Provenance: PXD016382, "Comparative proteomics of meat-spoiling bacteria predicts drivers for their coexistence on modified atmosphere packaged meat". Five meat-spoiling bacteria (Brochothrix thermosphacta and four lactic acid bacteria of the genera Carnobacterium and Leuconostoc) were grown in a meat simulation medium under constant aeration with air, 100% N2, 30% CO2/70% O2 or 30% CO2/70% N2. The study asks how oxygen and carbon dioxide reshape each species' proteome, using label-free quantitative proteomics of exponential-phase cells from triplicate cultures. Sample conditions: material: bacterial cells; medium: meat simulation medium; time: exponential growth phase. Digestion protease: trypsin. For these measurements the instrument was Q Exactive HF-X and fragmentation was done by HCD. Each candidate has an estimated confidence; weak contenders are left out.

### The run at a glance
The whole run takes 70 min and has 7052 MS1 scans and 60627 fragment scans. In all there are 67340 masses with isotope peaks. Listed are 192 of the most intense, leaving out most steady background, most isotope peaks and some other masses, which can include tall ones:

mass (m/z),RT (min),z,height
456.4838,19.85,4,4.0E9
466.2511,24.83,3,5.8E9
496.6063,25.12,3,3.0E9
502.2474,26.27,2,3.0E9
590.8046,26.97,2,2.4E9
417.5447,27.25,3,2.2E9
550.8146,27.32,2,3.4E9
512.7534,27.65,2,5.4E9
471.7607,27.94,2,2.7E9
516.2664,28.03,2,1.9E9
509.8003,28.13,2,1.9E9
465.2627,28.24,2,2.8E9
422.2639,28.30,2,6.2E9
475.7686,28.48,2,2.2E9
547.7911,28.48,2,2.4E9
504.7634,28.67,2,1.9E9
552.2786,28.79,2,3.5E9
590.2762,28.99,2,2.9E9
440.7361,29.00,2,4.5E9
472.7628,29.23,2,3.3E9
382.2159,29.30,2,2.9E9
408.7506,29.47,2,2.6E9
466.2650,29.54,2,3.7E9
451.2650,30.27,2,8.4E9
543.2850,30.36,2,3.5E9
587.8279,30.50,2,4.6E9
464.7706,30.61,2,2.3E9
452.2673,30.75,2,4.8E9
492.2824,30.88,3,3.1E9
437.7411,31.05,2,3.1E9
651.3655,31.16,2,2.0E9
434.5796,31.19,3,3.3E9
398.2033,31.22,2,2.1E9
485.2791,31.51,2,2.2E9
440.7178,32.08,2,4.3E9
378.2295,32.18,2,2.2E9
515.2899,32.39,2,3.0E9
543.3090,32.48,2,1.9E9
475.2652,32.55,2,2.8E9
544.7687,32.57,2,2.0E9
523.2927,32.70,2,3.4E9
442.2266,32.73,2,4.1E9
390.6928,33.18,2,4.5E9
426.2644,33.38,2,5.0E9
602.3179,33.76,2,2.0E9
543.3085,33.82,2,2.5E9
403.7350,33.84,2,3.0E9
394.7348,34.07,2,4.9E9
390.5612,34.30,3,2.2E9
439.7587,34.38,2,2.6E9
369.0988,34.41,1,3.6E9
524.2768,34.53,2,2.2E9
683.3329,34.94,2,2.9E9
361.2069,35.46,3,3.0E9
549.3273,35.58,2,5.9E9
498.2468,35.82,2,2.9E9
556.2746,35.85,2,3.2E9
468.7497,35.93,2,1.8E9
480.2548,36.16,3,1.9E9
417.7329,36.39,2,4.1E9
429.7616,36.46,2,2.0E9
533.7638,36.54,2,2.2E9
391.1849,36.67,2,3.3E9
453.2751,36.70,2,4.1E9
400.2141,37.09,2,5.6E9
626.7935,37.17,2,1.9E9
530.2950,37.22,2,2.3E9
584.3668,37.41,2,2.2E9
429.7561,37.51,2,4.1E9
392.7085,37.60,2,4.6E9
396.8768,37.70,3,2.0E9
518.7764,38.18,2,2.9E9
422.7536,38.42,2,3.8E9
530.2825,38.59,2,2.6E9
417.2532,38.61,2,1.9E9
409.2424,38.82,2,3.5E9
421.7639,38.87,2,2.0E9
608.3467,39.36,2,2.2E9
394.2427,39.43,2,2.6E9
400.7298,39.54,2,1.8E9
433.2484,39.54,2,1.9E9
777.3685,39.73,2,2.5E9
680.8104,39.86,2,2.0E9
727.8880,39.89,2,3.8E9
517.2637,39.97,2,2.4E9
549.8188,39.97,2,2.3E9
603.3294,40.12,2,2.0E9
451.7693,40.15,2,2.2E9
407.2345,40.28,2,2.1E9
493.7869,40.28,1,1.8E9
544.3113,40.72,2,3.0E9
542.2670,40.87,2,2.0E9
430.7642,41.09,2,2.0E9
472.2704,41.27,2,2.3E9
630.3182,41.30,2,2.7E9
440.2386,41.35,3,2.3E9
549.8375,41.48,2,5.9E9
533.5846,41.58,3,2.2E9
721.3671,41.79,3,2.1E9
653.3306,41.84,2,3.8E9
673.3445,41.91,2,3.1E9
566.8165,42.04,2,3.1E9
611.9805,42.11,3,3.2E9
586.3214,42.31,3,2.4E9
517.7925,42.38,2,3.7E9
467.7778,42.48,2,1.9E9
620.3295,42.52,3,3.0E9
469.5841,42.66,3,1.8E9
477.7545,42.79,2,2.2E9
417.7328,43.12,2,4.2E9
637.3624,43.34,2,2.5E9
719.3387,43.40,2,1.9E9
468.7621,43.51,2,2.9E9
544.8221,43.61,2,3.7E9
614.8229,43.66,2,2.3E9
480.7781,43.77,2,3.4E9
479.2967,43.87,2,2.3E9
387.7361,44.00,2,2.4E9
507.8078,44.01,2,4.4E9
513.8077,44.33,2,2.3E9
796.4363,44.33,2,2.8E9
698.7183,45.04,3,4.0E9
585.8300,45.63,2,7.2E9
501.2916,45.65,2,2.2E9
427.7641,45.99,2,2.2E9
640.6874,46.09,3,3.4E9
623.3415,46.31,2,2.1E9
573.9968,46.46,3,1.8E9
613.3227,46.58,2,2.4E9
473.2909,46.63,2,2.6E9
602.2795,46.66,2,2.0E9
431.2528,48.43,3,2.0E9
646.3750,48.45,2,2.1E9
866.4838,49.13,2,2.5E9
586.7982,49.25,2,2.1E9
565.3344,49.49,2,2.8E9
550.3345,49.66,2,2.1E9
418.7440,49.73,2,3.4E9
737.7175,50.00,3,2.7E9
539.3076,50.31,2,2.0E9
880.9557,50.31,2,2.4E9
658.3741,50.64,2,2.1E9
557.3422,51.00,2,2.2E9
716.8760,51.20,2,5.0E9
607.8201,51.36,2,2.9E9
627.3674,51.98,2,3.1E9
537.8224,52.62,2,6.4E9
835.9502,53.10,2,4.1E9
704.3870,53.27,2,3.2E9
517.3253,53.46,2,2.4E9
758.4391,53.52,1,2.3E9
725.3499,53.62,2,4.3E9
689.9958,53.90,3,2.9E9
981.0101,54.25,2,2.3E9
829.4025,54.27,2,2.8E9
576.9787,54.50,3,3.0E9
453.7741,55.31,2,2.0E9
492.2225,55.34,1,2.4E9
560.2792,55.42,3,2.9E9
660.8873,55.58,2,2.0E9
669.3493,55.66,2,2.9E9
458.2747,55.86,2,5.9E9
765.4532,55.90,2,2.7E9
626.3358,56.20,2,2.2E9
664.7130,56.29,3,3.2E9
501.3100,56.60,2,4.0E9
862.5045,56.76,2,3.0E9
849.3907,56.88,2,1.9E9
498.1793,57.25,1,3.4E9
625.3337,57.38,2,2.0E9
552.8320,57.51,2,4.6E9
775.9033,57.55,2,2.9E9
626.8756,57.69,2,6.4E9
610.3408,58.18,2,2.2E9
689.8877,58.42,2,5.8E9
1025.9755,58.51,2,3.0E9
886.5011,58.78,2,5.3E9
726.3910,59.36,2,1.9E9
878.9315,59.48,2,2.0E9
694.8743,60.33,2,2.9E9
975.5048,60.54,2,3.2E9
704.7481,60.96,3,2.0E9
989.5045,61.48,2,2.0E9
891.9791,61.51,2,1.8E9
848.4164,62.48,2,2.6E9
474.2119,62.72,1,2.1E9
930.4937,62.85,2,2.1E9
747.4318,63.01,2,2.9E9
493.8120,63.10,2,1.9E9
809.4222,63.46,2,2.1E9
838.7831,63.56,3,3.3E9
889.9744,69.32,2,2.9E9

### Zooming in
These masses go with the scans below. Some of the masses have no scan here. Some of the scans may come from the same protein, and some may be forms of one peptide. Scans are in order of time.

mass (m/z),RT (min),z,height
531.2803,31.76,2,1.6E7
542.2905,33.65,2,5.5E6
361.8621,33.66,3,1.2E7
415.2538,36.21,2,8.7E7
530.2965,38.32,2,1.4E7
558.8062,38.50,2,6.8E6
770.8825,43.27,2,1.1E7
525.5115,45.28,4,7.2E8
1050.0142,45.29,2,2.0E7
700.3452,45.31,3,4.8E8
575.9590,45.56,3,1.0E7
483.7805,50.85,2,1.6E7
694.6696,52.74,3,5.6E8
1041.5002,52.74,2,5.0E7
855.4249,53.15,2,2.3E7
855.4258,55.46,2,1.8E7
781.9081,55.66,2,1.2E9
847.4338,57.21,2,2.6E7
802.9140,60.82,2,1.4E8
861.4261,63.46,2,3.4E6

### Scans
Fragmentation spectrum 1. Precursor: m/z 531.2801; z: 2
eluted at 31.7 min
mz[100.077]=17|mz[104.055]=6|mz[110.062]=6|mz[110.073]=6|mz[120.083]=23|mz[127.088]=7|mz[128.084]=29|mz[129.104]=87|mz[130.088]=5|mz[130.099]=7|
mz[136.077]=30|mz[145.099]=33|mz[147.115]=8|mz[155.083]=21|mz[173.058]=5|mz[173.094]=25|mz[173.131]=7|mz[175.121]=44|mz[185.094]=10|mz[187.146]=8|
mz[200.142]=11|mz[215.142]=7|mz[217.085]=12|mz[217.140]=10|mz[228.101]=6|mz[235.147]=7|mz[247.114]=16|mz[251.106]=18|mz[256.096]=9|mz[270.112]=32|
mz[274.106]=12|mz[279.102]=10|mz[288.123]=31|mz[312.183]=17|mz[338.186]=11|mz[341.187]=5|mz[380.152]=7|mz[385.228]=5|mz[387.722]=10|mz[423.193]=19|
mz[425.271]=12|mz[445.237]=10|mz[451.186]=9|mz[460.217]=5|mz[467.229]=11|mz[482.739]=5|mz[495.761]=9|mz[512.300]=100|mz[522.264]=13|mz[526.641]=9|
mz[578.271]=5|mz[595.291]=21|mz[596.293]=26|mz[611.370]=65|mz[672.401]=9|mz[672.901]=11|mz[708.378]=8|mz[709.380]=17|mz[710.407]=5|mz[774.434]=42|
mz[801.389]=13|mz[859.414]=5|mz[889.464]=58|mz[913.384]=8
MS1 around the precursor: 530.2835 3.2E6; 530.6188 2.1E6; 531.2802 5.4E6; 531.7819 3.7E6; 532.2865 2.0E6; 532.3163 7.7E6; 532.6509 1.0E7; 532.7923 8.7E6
Peak assignments: 175.121 y1, 312.183 y2, 425.271 y3, 512.300 y4, 611.370 y5, 774.434 y6, 387.722 y6^2, 889.464 y7, 445.237 y7^2, 495.761 y8^2, 173.094 b2, 288.123 b3, 451.186 b4, 155.083 b2-H2O, 270.112 b3-H2O, 145.099 a2, 423.193 a4, 217.085 TD internal, 251.106 DY-CO internal, 279.102 DY internal, 338.186 SIH internal, 380.152 TDY internal, 110.073 immonium H, 136.077 immonium Y
Proposed peptide: ATDYVSIHR, almost certain, 99%

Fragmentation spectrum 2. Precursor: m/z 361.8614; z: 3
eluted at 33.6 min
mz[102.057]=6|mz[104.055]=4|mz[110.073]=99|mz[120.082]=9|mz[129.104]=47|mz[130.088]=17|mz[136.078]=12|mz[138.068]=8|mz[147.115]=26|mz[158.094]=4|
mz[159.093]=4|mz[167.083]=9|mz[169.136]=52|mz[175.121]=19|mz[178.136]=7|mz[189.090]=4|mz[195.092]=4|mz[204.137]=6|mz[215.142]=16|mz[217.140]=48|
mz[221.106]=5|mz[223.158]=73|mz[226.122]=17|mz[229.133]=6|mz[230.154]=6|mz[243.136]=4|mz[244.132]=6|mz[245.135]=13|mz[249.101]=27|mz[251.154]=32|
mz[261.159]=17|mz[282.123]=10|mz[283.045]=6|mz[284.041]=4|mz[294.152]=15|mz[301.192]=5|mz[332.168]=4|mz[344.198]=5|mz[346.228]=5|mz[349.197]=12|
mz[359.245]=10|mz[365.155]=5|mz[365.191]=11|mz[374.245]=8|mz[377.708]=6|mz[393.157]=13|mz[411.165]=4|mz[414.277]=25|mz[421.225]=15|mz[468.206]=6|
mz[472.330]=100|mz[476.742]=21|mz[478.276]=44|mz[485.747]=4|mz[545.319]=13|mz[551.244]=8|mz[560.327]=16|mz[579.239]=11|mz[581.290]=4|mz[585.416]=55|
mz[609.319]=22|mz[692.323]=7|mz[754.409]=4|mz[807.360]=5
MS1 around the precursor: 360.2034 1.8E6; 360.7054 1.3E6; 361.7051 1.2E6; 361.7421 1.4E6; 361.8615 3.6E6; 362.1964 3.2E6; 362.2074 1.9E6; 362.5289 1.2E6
Peak assignments: 147.115 y1, 261.159 y2, 374.245 y3, 560.327 y4, 349.197 y5^2, 754.409 y6, 377.708 y6^2, 421.225 y7^2, 485.747 y8^2, 243.136 b2, 129.104 y1-H2O, 130.088 y1-NH3, 244.132 y2-NH3, 476.742 y8-H2O^2, 692.323 b6-H2O, 215.142 a2, 282.123 SGH internal, 411.165 ESGH internal, 468.206 SGHW internal, 102.057 immonium E, 110.073 immonium H, 159.093 immonium W
Proposed peptide: IESGHWLNK, almost certain, 99%

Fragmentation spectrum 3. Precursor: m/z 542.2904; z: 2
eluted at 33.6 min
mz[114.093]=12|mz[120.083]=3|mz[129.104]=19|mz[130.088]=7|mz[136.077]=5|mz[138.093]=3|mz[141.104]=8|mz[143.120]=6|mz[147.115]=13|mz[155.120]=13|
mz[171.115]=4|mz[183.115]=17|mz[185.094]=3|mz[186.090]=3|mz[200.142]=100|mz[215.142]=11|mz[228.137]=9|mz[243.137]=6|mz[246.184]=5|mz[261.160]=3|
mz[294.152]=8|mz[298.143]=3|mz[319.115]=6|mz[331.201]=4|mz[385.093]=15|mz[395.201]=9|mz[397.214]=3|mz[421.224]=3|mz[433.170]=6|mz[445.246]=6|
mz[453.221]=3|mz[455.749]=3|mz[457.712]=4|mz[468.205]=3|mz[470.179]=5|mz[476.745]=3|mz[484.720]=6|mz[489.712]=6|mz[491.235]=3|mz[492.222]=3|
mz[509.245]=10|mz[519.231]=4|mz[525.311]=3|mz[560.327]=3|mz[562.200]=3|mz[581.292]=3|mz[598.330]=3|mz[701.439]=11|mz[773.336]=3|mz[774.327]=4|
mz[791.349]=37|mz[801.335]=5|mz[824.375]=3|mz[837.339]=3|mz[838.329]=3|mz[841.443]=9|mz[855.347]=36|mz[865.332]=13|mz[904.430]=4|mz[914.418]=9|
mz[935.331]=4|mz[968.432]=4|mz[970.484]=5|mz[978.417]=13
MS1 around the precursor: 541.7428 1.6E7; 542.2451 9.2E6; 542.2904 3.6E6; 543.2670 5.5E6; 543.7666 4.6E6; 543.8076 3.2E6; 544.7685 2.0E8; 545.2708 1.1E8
Same neutral mass as scan 2, in a different charge state and at about the same time. The peaks in common include that scan's b2, y1, y2, y4 and y7^2.
Peak assignments: 147.115 y1, 261.160 y2, 560.327 y4, 841.443 y7, 421.224 y7^2, 970.484 y8, 243.137 b2, 129.104 y1-H2O, 130.088 y1-NH3, 476.745 y8-H2O^2, 215.142 a2
Proposed peptide: IESGHWLNK, highly likely, 90%

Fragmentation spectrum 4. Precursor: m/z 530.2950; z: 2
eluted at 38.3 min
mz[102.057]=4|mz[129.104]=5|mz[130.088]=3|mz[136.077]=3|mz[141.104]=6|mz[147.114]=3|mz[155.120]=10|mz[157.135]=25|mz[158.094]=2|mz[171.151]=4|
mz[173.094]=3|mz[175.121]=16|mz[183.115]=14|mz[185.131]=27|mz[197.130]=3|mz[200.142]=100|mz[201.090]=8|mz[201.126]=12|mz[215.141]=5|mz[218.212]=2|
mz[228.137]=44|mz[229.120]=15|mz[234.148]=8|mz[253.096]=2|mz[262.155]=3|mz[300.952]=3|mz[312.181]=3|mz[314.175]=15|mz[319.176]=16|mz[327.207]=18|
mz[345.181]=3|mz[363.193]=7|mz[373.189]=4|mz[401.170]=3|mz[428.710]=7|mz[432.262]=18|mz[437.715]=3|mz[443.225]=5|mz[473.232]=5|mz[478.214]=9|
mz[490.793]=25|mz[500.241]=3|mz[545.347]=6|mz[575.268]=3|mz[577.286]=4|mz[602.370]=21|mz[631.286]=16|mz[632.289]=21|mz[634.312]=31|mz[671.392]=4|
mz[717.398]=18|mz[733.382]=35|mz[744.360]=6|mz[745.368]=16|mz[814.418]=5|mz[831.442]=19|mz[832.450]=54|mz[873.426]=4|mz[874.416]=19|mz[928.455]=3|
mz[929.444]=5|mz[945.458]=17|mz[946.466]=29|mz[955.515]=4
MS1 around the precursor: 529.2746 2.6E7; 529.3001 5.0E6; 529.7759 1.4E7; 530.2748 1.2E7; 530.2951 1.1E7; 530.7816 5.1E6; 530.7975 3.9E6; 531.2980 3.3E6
Peak assignments: 147.114 y1, 234.148 y2, 363.193 y3, 577.286 y5, 634.312 y6, 733.382 y7, 832.450 y8, 228.137 b2, 327.207 b3, 129.104 y1-H2O, 130.088 y1-NH3, 345.181 y3-H2O, 200.142 a2, 401.170 GVDE internal, 102.057 immonium E
Proposed peptide: NIVVGVDESK, almost certain, 99%
Looks chimeric with: IDNDGILGSR [z=2] - 175.121 y1, 229.120 b2, 262.155 y2, 319.176 y3, 432.262 y4, 545.347 y5, 602.370 y6, 717.398 y7, 831.442 y8, 946.466 y9

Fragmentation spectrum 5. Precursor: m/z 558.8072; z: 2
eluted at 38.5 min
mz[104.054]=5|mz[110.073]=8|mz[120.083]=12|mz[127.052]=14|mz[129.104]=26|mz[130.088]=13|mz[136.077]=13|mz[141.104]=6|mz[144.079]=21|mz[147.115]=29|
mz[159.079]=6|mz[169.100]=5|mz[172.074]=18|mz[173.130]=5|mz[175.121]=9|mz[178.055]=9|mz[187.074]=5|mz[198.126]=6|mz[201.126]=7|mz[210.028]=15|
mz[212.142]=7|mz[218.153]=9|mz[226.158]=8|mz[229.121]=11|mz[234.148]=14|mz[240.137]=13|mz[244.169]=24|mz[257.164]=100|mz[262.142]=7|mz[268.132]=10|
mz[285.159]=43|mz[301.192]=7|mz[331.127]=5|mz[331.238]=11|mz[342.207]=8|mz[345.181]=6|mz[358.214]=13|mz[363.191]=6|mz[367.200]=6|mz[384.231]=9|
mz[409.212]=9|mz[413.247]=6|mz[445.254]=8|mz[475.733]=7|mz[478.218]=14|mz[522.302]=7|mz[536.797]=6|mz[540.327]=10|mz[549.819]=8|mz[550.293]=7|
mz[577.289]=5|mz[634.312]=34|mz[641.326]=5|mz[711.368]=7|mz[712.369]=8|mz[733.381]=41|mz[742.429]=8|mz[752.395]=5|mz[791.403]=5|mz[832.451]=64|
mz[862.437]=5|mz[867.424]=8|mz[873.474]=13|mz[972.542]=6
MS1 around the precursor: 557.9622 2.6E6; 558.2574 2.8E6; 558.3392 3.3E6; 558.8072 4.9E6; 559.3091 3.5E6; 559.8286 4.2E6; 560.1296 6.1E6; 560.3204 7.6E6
Compared with scan 4, the neutral mass is about 57.02 Da heavier. Recurring here: scan 4's y1, y2, y3, y5, y6, y7 and y8. Moved by the same mass: scan 4's b2 to 285.159, b3 to 384.231.
Peak assignments: 147.115 y1, 234.148 y2, 363.191 y3, 478.218 y4, 577.289 y5, 634.312 y6, 733.381 y7, 832.451 y8, 172.074 b1, 285.159 b2, 384.231 b3, 129.104 y1-H2O, 130.088 y1-NH3, 345.181 y3-H2O, 268.132 b2-NH3, 367.200 b3-NH3, 144.079 a1, 257.164 a2, 550.293 precursor-NH3^2
Proposed peptide: (cam)-NIVVGVDESK, highly likely, 85% / something unlisted, less likely, 15%

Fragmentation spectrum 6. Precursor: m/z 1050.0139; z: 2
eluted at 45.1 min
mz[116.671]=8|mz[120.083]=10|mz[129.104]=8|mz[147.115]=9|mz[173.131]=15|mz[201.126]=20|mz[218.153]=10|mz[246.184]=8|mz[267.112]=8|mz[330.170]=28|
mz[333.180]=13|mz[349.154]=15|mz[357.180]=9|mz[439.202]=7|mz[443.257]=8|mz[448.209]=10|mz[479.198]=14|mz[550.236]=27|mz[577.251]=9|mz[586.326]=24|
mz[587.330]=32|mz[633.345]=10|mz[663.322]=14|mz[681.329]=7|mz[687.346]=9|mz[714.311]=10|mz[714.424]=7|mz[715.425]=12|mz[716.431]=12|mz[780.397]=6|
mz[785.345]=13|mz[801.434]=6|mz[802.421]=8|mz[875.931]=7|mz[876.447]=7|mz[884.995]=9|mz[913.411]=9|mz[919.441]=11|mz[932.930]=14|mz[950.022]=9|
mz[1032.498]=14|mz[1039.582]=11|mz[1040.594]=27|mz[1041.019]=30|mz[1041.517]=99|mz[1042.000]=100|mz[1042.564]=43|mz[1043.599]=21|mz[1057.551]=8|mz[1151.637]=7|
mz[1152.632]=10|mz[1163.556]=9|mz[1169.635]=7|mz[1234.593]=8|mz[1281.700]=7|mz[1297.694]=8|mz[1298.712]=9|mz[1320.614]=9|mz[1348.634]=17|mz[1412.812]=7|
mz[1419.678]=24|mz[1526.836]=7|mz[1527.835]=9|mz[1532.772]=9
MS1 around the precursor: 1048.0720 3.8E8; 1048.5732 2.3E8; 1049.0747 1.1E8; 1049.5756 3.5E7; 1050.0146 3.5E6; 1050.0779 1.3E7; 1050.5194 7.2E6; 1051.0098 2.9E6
Peak assignments: 147.115 y1, 218.153 y2, 333.180 y3, 448.209 y4, 577.251 y5, 714.311 y6, 785.345 y7, 913.411 y8, 1163.556 y10, 1234.593 y11, 1348.634 y12, 1419.678 y13, 1532.772 y14, 875.931 y16^2, 349.154 b3, 129.104 y1-H2O, 201.126 y2-NH3, 479.198 b4-NH3, 550.236 b5-NH3, 663.322 b6-NH3, 919.441 b9-NH3, 932.930 b17-NH3^2, 439.202 GYFA internal, 120.083 immonium F
Proposed peptide: QGYFALANAIHQAHEDDAK, almost certain, 99%

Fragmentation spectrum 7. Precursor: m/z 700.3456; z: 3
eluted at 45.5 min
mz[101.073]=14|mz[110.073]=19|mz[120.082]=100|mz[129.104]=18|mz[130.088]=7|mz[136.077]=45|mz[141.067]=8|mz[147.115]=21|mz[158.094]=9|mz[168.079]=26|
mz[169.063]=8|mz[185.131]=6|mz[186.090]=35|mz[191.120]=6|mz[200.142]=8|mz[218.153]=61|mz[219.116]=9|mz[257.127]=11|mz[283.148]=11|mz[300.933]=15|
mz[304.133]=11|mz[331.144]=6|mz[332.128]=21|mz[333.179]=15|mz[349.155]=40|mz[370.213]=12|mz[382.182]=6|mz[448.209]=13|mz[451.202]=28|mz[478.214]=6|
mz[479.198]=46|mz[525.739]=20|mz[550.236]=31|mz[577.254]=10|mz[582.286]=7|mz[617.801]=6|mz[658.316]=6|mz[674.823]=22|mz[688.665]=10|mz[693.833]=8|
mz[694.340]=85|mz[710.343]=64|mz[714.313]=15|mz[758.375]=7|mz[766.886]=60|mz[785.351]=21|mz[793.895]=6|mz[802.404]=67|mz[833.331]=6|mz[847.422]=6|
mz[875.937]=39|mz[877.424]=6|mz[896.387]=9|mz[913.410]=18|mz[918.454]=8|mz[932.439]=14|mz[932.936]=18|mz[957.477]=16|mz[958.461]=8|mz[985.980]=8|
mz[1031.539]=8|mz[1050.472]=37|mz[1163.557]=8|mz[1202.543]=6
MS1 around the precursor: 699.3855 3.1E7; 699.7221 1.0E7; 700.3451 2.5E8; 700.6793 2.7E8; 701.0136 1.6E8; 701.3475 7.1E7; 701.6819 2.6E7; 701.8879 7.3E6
Same neutral mass as scan 6, in a different charge state and at about the same time. Shared peaks include scan 6's y3, y4, y5, y6, y7, y8, y10 and y16^2.
Peak assignments: 147.115 y1, 218.153 y2, 333.179 y3, 448.209 y4, 577.254 y5, 714.313 y6, 785.351 y7, 913.410 y8, 1050.472 y9, 525.739 y9^2, 1163.557 y10, 582.286 y10^2, 617.801 y11^2, 674.823 y12^2, 710.343 y13^2, 766.886 y14^2, 802.404 y15^2, 875.937 y16^2, 957.477 y17^2, 985.980 y18^2, 186.090 b2, 349.155 b3, 129.104 y1-H2O, 130.088 y1-NH3, 200.142 y2-H2O, 896.387 y8-NH3, 758.375 y14-NH3^2, 793.895 y15-NH3^2, 168.079 b2-H2O, 169.063 b2-NH3, 331.144 b3-H2O, 332.128 b3-NH3, 478.214 b4-H2O, 479.198 b4-NH3, 550.236 b5-NH3, 847.422 b8-H2O, 918.454 b9-H2O, 1031.539 b10-H2O, 932.439 b17-H2O^2, 932.936 b17-NH3^2, 101.073 a1, 158.094 a2, 694.340 precursor-H2O^3, 185.131 AL internal, 191.120 FA-CO internal, 219.116 FA internal, 257.127 ANA internal, 370.213 ALAN internal, 382.182 YFA internal, 110.073 immonium H, 120.082 immonium F, 136.077 immonium Y
Proposed peptide: QGYFALANAIHQAHEDDAK, almost certain, 99%

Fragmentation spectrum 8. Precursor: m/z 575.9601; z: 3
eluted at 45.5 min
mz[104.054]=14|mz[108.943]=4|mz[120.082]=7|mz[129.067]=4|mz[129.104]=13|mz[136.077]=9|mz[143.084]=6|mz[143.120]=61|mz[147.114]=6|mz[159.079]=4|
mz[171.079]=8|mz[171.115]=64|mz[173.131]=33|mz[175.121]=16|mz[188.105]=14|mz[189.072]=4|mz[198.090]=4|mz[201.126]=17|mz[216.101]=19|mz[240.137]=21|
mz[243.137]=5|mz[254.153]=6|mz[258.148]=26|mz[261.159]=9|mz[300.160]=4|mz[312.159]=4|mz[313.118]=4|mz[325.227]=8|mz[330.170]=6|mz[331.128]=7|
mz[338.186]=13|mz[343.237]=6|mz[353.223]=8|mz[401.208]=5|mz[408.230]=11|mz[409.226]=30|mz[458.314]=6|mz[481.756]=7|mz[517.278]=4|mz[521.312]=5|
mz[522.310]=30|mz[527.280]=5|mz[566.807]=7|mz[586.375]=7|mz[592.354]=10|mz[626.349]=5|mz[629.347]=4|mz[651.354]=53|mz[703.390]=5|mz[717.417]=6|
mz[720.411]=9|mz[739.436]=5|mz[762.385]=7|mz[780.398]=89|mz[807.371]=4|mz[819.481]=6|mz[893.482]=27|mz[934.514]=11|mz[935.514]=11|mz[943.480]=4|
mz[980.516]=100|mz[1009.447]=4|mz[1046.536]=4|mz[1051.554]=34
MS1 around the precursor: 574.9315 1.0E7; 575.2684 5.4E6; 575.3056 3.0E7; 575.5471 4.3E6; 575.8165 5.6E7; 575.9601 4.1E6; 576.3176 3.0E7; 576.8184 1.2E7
Peak assignments: 175.121 y1, 458.314 y4, 586.375 y5, 717.417 y6, 517.278 y9^2, 330.170 b3, 807.371 b7, 1009.447 b9, 312.159 b3-H2O, 201.126 a2, 104.054 immonium M
Proposed peptide: IDTHPENMAMQAVIR, highly likely, 90%
Looks chimeric with: NTDVQALFNK [z=2] - 147.114 y1, 216.101 b2, 261.159 y2, 331.128 b3, 408.230 y3, 521.312 y4, 592.354 y5, 720.411 y6, 819.481 y7, 934.514 y8

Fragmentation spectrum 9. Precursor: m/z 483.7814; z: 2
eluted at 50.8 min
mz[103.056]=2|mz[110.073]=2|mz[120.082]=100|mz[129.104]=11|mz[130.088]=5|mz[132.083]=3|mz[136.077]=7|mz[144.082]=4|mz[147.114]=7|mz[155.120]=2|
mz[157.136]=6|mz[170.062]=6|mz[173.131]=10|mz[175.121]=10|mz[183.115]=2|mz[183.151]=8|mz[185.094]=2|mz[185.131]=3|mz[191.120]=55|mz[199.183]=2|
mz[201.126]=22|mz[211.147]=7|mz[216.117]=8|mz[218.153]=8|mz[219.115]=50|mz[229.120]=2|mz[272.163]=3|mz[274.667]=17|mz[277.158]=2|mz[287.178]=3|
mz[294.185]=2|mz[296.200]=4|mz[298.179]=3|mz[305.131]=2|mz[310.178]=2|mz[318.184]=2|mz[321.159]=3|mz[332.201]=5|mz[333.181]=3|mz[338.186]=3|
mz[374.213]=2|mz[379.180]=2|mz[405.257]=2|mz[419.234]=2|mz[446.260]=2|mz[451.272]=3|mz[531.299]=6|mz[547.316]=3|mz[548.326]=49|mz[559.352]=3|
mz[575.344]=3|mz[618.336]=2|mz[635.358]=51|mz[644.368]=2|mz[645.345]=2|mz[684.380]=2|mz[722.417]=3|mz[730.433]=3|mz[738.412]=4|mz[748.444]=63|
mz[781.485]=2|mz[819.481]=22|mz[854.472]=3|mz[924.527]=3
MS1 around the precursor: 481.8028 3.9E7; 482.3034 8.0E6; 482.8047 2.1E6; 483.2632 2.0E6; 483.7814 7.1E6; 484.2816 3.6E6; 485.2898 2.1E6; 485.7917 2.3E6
Peak assignments: 175.121 y1, 338.186 y2, 451.272 y3, 548.326 y4, 274.667 y4^2, 635.358 y5, 318.184 y5^2, 748.444 y6, 819.481 y7, 219.115 b2, 332.201 b3, 419.234 b4, 321.159 y2-NH3, 531.299 y4-NH3, 618.336 y5-NH3, 730.433 y6-H2O, 191.120 a2, 157.136 AL-CO internal, 173.131 LS-CO internal, 183.115 LS-H2O internal, 183.151 PL-CO internal, 185.094 SP internal, 185.131 AL internal, 201.126 LS internal, 211.147 PL internal, 272.163 ALS internal, 277.158 LY internal, 298.179 LSP internal, 374.213 PLY internal, 120.082 immonium F, 136.077 immonium Y
Proposed peptide: FALSPLYR, almost certain, 99%

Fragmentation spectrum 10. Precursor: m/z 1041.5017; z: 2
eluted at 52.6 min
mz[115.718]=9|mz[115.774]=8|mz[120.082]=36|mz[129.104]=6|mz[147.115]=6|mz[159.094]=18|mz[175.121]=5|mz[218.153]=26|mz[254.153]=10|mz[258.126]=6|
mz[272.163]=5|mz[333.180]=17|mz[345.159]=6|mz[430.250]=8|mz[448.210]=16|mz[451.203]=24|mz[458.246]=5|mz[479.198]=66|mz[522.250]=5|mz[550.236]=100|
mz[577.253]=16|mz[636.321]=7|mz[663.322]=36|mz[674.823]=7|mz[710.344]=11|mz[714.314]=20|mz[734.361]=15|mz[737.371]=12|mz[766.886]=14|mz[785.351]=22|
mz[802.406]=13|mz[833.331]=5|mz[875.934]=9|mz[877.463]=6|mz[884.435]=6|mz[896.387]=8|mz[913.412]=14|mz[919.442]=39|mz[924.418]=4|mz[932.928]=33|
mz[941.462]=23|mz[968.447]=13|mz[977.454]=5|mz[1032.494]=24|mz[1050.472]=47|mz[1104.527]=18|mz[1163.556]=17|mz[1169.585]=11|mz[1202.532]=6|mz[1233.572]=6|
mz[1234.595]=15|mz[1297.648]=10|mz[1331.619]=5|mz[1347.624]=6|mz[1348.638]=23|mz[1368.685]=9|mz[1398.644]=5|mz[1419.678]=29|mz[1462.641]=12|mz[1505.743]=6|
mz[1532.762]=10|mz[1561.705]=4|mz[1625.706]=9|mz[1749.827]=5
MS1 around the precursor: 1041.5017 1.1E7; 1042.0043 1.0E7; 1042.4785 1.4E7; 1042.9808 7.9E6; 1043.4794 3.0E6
Against scan 6, the neutral mass is about 17.02 Da lighter. Recurring here: scan 6's y7, y8, y10, y11, y12, y13, y14 and y16^2.
Peak assignments: 147.115 y1, 218.153 y2, 333.180 y3, 448.210 y4, 577.253 y5, 714.314 y6, 785.351 y7, 913.412 y8, 1050.472 y9, 1163.556 y10, 1234.595 y11, 1348.638 y12, 674.823 y12^2, 1419.678 y13, 710.344 y13^2, 1532.762 y14, 766.886 y14^2, 802.406 y15^2, 875.934 y16^2, 479.198 b4, 550.236 b5, 663.322 b6, 734.361 b7, 919.442 b9, 1169.585 b11, 1297.648 b12, 1368.685 b13, 1505.743 b14, 1749.827 b16, 932.928 b17^2, 968.447 b18^2, 129.104 y1-H2O, 896.387 y8-NH3, 1331.619 y12-NH3, 924.418 b17-NH3^2, 451.203 a4, 1032.494 precursor-H2O^2, 120.082 immonium F
Proposed peptide: (pyro)-QGYFALANAIHQAHEDDAK, almost certain, 99%
Looks chimeric with: ISAWYDNEYGFTSNM(ox)IR [z=2] - 175.121 y1, 272.163 b3, 458.246 b4, 636.321 y5, 737.371 y6, 884.435 y7, 941.462 y8, 1104.527 y9, 1233.572 y10, 1347.624 y11, 1462.641 y12, 1625.706 y13

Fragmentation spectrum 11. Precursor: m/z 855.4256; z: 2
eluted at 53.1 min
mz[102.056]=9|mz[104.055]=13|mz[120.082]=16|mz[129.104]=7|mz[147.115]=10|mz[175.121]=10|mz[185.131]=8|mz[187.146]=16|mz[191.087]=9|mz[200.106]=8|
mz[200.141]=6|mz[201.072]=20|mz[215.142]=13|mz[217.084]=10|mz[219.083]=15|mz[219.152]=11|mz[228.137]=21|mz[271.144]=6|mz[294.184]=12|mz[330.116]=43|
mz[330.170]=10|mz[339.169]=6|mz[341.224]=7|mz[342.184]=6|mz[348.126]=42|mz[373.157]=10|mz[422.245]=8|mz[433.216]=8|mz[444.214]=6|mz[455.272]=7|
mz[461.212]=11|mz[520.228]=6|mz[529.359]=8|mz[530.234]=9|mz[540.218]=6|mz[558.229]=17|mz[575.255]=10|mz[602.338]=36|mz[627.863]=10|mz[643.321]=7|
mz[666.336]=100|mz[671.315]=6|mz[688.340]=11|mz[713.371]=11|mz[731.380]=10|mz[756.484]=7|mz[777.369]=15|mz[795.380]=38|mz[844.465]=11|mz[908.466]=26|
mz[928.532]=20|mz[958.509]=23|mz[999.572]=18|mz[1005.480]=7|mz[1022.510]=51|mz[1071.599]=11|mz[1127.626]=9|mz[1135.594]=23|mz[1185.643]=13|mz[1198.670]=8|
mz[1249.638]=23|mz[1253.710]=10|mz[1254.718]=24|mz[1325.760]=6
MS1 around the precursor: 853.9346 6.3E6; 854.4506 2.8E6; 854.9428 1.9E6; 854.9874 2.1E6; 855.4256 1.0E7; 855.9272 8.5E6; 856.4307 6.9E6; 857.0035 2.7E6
Peak assignments: 147.115 y1, 294.184 y2, 422.245 y3, 666.336 y5, 795.380 y6, 908.466 y7, 1022.510 y8, 1135.594 y9, 1249.638 y10, 219.083 b2, 348.126 b3, 461.212 b4, 575.255 b5, 688.340 b6, 129.104 y1-H2O, 602.338 y5-CH4SO, 731.380 y6-CH4SO, 777.369 y6-H2O, 844.465 y7-CH4SO, 958.509 y8-CH4SO, 1005.480 y8-NH3, 1071.599 y9-CH4SO, 1185.643 y10-CH4SO, 201.072 b2-H2O, 330.116 b3-H2O, 558.229 b5-NH3, 671.315 b6-NH3, 191.087 a2, 433.216 a4, 200.141 LN-CO internal, 217.084 SE internal, 228.137 LN internal, 330.170 SEL internal, 341.224 LNL internal, 342.184 NLN internal, 373.157 PM(ox)Q internal, 444.214 SELN internal, 520.228 PM(ox)QF internal, 102.056 immonium E, 104.055 immonium M, 120.082 immonium F
Proposed peptide: MSELNLNIEPM(ox)QFK, almost certain, 99%

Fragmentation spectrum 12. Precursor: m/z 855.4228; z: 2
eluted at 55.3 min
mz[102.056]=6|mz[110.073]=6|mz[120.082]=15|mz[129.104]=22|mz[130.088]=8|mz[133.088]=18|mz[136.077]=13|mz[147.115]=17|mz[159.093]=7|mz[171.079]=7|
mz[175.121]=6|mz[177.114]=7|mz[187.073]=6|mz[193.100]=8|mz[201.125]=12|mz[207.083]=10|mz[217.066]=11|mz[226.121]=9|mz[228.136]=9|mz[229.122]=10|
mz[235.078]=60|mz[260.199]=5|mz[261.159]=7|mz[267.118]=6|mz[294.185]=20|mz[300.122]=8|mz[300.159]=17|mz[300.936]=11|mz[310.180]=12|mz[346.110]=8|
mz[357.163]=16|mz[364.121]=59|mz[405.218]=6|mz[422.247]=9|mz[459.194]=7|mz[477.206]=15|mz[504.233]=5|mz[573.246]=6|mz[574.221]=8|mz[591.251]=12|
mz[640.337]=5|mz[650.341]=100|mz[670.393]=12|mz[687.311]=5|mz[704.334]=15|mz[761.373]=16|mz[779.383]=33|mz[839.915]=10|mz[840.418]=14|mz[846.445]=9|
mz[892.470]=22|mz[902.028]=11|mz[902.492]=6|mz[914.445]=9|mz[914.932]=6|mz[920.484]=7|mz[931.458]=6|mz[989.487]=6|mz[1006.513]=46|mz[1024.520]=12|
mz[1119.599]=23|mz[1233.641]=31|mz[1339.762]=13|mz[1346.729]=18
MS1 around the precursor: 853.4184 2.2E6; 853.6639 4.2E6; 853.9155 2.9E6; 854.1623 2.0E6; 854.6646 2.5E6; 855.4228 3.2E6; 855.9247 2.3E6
Same precursor as scan 11, but 2 min later. A modification may sit on another residue here, which would move the fragments between the two sites. Shared peaks include scan 11's y1, y2 and y3.
Peak assignments: 147.115 y1, 294.185 y2, 422.247 y3, 650.341 y5, 779.383 y6, 892.470 y7, 1006.513 y8, 1119.599 y9, 1233.641 y10, 1346.729 y11, 235.078 b2, 364.121 b3, 477.206 b4, 591.251 b5, 704.334 b6, 931.458 b8, 129.104 y1-H2O, 130.088 y1-NH3, 405.218 y3-NH3, 761.373 y6-H2O, 989.487 y8-NH3, 171.079 b2-CH4SO, 217.066 b2-H2O, 300.122 b3-CH4SO, 346.110 b3-H2O, 459.194 b4-H2O, 573.246 b5-H2O, 574.221 b5-NH3, 640.337 b6-CH4SO, 687.311 b6-NH3, 914.445 b8-NH3, 207.083 a2, 228.136 LN internal, 357.163 PMQ internal, 504.233 PMQF internal, 102.056 immonium E, 120.082 immonium F
Proposed peptide: M(ox)SELNLNIEPMQFK, almost certain, 99%

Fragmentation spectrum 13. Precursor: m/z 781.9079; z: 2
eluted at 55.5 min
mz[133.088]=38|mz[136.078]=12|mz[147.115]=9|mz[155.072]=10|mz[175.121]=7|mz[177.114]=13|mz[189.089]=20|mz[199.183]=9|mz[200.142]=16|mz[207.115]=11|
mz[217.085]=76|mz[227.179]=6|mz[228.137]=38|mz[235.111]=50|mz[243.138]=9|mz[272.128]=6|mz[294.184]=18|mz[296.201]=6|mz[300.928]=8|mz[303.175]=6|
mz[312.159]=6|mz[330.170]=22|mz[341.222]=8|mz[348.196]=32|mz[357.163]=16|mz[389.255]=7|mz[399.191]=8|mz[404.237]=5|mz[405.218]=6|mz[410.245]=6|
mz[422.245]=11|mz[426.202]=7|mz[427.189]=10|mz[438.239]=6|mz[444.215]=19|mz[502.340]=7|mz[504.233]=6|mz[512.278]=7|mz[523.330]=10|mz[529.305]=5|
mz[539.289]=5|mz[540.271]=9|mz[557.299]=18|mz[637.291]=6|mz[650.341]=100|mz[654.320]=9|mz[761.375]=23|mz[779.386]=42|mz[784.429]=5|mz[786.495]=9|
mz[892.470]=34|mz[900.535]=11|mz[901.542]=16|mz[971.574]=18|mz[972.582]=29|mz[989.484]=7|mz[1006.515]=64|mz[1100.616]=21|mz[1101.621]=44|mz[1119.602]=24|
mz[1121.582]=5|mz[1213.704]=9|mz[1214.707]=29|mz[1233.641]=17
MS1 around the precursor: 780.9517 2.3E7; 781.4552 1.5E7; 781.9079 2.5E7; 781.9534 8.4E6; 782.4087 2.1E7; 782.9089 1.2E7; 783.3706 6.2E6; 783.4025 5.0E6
Compared with scan 12, the neutral mass is about 147.03 Da lighter. The peaks in common include scan 12's y2, y3, y5, y6, y7, y8, y9 and y10. Shifted by that mass: scan 12's b3 to 217.085 (b2 here), b4 to 330.170 (b3 here), b5 to 444.215 (b4 here), b6 to 557.299 (b5 here), b8 to 784.429 (b7 here).
Peak assignments: 147.115 y1, 294.184 y2, 422.245 y3, 650.341 y5, 779.386 y6, 892.470 y7, 1006.515 y8, 1119.602 y9, 1233.641 y10, 217.085 b2, 330.170 b3, 444.215 b4, 557.299 b5, 784.429 b7, 404.237 y3-H2O, 405.218 y3-NH3, 761.375 y6-H2O, 989.484 y8-NH3, 312.159 b3-H2O, 426.202 b4-H2O, 427.189 b4-NH3, 539.289 b5-H2O, 540.271 b5-NH3, 654.320 b6-NH3, 189.089 a2, 529.305 a5, 200.142 LN-CO internal, 228.137 LN internal, 243.138 EL internal, 341.222 LNL internal, 357.163 PMQ internal, 504.233 PMQF internal
Proposed peptide: SELNLNIEPMQFK, almost certain, 99%

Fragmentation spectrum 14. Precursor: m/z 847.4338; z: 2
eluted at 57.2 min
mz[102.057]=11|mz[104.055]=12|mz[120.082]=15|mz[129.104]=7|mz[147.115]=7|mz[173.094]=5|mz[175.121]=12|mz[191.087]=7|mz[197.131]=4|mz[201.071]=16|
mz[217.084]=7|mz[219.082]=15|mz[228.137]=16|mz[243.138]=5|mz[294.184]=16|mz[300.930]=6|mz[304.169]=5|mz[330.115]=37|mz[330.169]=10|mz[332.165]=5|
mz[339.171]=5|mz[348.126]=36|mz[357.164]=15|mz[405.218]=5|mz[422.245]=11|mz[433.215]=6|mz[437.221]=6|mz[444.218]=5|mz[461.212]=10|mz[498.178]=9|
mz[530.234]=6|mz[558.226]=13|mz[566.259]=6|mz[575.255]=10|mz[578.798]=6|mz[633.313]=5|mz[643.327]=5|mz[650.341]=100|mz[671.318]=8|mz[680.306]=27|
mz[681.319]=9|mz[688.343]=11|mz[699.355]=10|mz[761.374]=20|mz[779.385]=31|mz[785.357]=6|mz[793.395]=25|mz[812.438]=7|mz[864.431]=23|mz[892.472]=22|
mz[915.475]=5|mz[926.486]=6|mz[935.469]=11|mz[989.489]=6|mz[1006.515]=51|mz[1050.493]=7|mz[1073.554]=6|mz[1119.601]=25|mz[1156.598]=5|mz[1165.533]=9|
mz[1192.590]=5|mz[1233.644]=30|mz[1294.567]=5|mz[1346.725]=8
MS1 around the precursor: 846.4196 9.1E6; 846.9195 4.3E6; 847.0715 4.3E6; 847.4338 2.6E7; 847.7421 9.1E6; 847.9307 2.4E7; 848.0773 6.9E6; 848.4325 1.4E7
Against scan 12, this peptide measures about 15.98 Da lighter. Recurring here: scan 12's y3, y5, y6, y7, y8, y9, y10 and y11. Moved by the same mass: that scan's b6 to 688.343, b8 to 915.475.
Peak assignments: 147.115 y1, 294.184 y2, 422.245 y3, 650.341 y5, 779.385 y6, 892.472 y7, 1006.515 y8, 1119.601 y9, 1233.644 y10, 1346.725 y11, 219.082 b2, 348.126 b3, 461.212 b4, 575.255 b5, 688.343 b6, 915.475 b8, 129.104 y1-H2O, 405.218 y3-NH3, 633.313 y5-NH3, 761.374 y6-H2O, 989.489 y8-NH3, 201.071 b2-H2O, 330.115 b3-H2O, 558.226 b5-NH3, 671.318 b6-NH3, 785.357 b7-NH3, 191.087 a2, 433.215 a4, 217.084 SE internal, 228.137 LN internal, 243.138 EL internal, 330.169 SEL internal, 357.164 PMQ internal, 102.057 immonium E, 104.055 immonium M, 120.082 immonium F
Proposed peptide: MSELNLNIEPMQFK, highly likely, 90%
Looks chimeric with: EGVYHIINFTAEDDAAINEFDR [z=3] - 175.121 y1, 437.221 y3, 680.306 y5, 699.355 b6, 793.395 y6, 812.438 b7, 864.431 y7, 926.486 b8, 935.469 y8, 1050.493 y9, 1073.554 b9, 1165.533 y10, 1294.567 y11

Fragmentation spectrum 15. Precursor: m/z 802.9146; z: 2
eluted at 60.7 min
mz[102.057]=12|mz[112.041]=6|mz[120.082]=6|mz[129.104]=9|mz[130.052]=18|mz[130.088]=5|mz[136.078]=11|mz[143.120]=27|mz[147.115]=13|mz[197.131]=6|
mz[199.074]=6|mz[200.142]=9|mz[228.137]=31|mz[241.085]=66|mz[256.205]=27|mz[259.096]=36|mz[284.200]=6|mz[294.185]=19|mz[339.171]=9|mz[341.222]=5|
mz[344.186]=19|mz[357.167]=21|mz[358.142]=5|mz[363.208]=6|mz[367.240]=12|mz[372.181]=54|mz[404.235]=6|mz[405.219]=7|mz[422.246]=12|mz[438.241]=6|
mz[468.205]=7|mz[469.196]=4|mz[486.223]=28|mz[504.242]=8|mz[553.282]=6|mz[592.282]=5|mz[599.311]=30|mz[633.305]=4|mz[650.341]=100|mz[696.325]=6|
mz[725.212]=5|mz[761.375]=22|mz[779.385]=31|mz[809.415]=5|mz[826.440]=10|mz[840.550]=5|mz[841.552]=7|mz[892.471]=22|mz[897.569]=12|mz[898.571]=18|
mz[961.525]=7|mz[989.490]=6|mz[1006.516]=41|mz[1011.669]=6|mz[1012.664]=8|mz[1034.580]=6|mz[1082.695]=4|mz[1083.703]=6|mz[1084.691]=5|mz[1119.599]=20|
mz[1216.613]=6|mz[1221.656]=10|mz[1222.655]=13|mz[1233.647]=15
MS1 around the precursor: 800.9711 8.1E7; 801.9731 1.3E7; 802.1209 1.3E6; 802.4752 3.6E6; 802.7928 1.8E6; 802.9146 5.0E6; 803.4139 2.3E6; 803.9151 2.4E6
Compared with scan 13, this peptide measures about 42.01 Da heavier. The peaks in common include that scan's y2, y3, y5, y6, y7, y8, y9 and y10. Shifted by that mass: scan 13's b2 to 259.096, b3 to 372.181, b4 to 486.223, b5 to 599.311, b7 to 826.440.
Peak assignments: 147.115 y1, 294.185 y2, 422.246 y3, 553.282 y4, 650.341 y5, 779.385 y6, 892.471 y7, 1006.516 y8, 1119.599 y9, 1233.647 y10, 130.052 b1, 259.096 b2, 372.181 b3, 486.223 b4, 599.311 b5, 826.440 b7, 129.104 y1-H2O, 130.088 y1-NH3, 404.235 y3-H2O, 405.219 y3-NH3, 761.375 y6-H2O, 989.490 y8-NH3, 1216.613 y10-NH3, 241.085 b2-H2O, 469.196 b4-NH3, 696.325 b6-NH3, 809.415 b7-NH3, 102.057 a1, 344.186 a3, 200.142 LN-CO internal, 228.137 LN internal, 341.222 LNL internal, 120.082 immonium F
Proposed peptide: (ac)-SELNLNIEPMQFK, almost certain, 99%

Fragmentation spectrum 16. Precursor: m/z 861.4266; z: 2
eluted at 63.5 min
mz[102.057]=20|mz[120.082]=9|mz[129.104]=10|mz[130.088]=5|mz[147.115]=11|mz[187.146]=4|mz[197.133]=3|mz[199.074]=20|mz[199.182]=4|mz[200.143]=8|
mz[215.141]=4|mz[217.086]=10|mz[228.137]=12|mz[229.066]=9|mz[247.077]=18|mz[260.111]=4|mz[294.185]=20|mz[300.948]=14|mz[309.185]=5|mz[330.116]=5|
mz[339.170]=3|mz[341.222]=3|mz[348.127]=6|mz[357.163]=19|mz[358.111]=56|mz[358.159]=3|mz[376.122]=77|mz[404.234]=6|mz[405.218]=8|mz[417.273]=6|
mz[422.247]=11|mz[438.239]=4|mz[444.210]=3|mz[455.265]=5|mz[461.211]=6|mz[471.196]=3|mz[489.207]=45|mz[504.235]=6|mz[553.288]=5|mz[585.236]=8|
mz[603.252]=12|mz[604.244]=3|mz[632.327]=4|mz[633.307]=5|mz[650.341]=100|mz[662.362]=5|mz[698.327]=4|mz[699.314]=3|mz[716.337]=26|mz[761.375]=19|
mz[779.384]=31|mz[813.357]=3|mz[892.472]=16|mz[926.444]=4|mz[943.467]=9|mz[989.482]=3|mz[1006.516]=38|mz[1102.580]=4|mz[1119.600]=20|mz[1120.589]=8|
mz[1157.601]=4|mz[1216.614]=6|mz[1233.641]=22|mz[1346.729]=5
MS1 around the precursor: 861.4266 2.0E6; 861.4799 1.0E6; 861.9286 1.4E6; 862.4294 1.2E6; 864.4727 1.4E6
Relative to scan 14, the neutral mass is about 27.99 Da heavier. Shared peaks include scan 14's y3, y5, y6, y7, y8, y9, y10 and y11. Moved by the same mass: that scan's b3 to 376.122, b4 to 489.207, b5 to 603.252, b6 to 716.337, b8 to 943.467.
Peak assignments: 147.115 y1, 294.185 y2, 422.247 y3, 553.288 y4, 650.341 y5, 779.384 y6, 892.472 y7, 1006.516 y8, 1119.600 y9, 1233.641 y10, 1346.729 y11, 247.077 b2, 376.122 b3, 489.207 b4, 603.252 b5, 716.337 b6, 943.467 b8, 129.104 y1-H2O, 130.088 y1-NH3, 404.234 y3-H2O, 405.218 y3-NH3, 761.375 y6-H2O, 989.482 y8-NH3, 1102.580 y9-NH3, 1216.614 y10-NH3, 229.066 b2-H2O, 358.111 b3-H2O, 471.196 b4-H2O, 585.236 b5-H2O, 698.327 b6-H2O, 699.314 b6-NH3, 813.357 b7-NH3, 926.444 b8-NH3, 348.127 a3, 461.211 a4, 200.143 LN-CO internal, 228.137 LN internal, 260.111 MQ internal, 341.222 LNL internal, 357.163 PMQ internal, 455.265 LNLN internal, 504.235 PMQF internal, 102.057 immonium E, 120.082 immonium F
Proposed peptide: MS(fo)ELNLNIEPMQFK, more likely than not, 70% / (fo)-MSELNLNIEPMQFK, less likely, 15%

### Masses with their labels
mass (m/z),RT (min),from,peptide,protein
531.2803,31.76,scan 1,ATDYVSIHR,GNAT family N-acetyltransferase (A0AB35G138)
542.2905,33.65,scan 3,IESGHWLNK,GNAT family N-acetyltransferase (A0AB35G138)
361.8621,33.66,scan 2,IESGHWLNK,GNAT family N-acetyltransferase (A0AB35G138)
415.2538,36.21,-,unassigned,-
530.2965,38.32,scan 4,NIVVGVDESK,Universal stress protein (A0AB35FY81)
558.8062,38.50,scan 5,(cam)-NIVVGVDESK,Universal stress protein (A0AB35FY81)
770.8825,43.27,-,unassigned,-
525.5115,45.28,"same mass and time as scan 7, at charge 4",QGYFALANAIHQAHEDDAK,Universal stress protein (A0AB35FY81)
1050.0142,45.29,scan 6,QGYFALANAIHQAHEDDAK,Universal stress protein (A0AB35FY81)
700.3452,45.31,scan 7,QGYFALANAIHQAHEDDAK,Universal stress protein (A0AB35FY81)
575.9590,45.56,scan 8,IDTHPENMAMQAVIR,GNAT family N-acetyltransferase (A0AB35G138)
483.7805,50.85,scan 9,FALSPLYR,GNAT family N-acetyltransferase (A0AB35G138)
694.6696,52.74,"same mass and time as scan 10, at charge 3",(pyro)-QGYFALANAIHQAHEDDAK,Universal stress protein (A0AB35FY81)
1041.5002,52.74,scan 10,(pyro)-QGYFALANAIHQAHEDDAK,Universal stress protein (A0AB35FY81)
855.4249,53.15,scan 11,MSELNLNIEPM(ox)QFK,Universal stress protein (A0AB35FY81)
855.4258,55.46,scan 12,M(ox)SELNLNIEPMQFK,Universal stress protein (A0AB35FY81)
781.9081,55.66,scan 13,SELNLNIEPMQFK,Universal stress protein (A0AB35FY81)
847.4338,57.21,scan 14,MSELNLNIEPMQFK,Universal stress protein (A0AB35FY81)
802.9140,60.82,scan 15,(ac)-SELNLNIEPMQFK,Universal stress protein (A0AB35FY81)
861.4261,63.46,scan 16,MS(fo)ELNLNIEPMQFK (site uncertain),Universal stress protein (A0AB35FY81)

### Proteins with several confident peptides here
- Scans 1, 2, 3, 8 and 9: 4 peptides of GNAT family N-acetyltransferase (KII88_07515, A0AB35G138). These scans cover residues 76-101 and 127-141 of its 170 residues.
- Scans 4, 5, 6, 7, 10, 11, 12, 13, 14, 15 and 16: 4 peptides of Universal stress protein (KII88_02710, A0AB35FY81). These scans cover residues 1-43 of its 155 residues.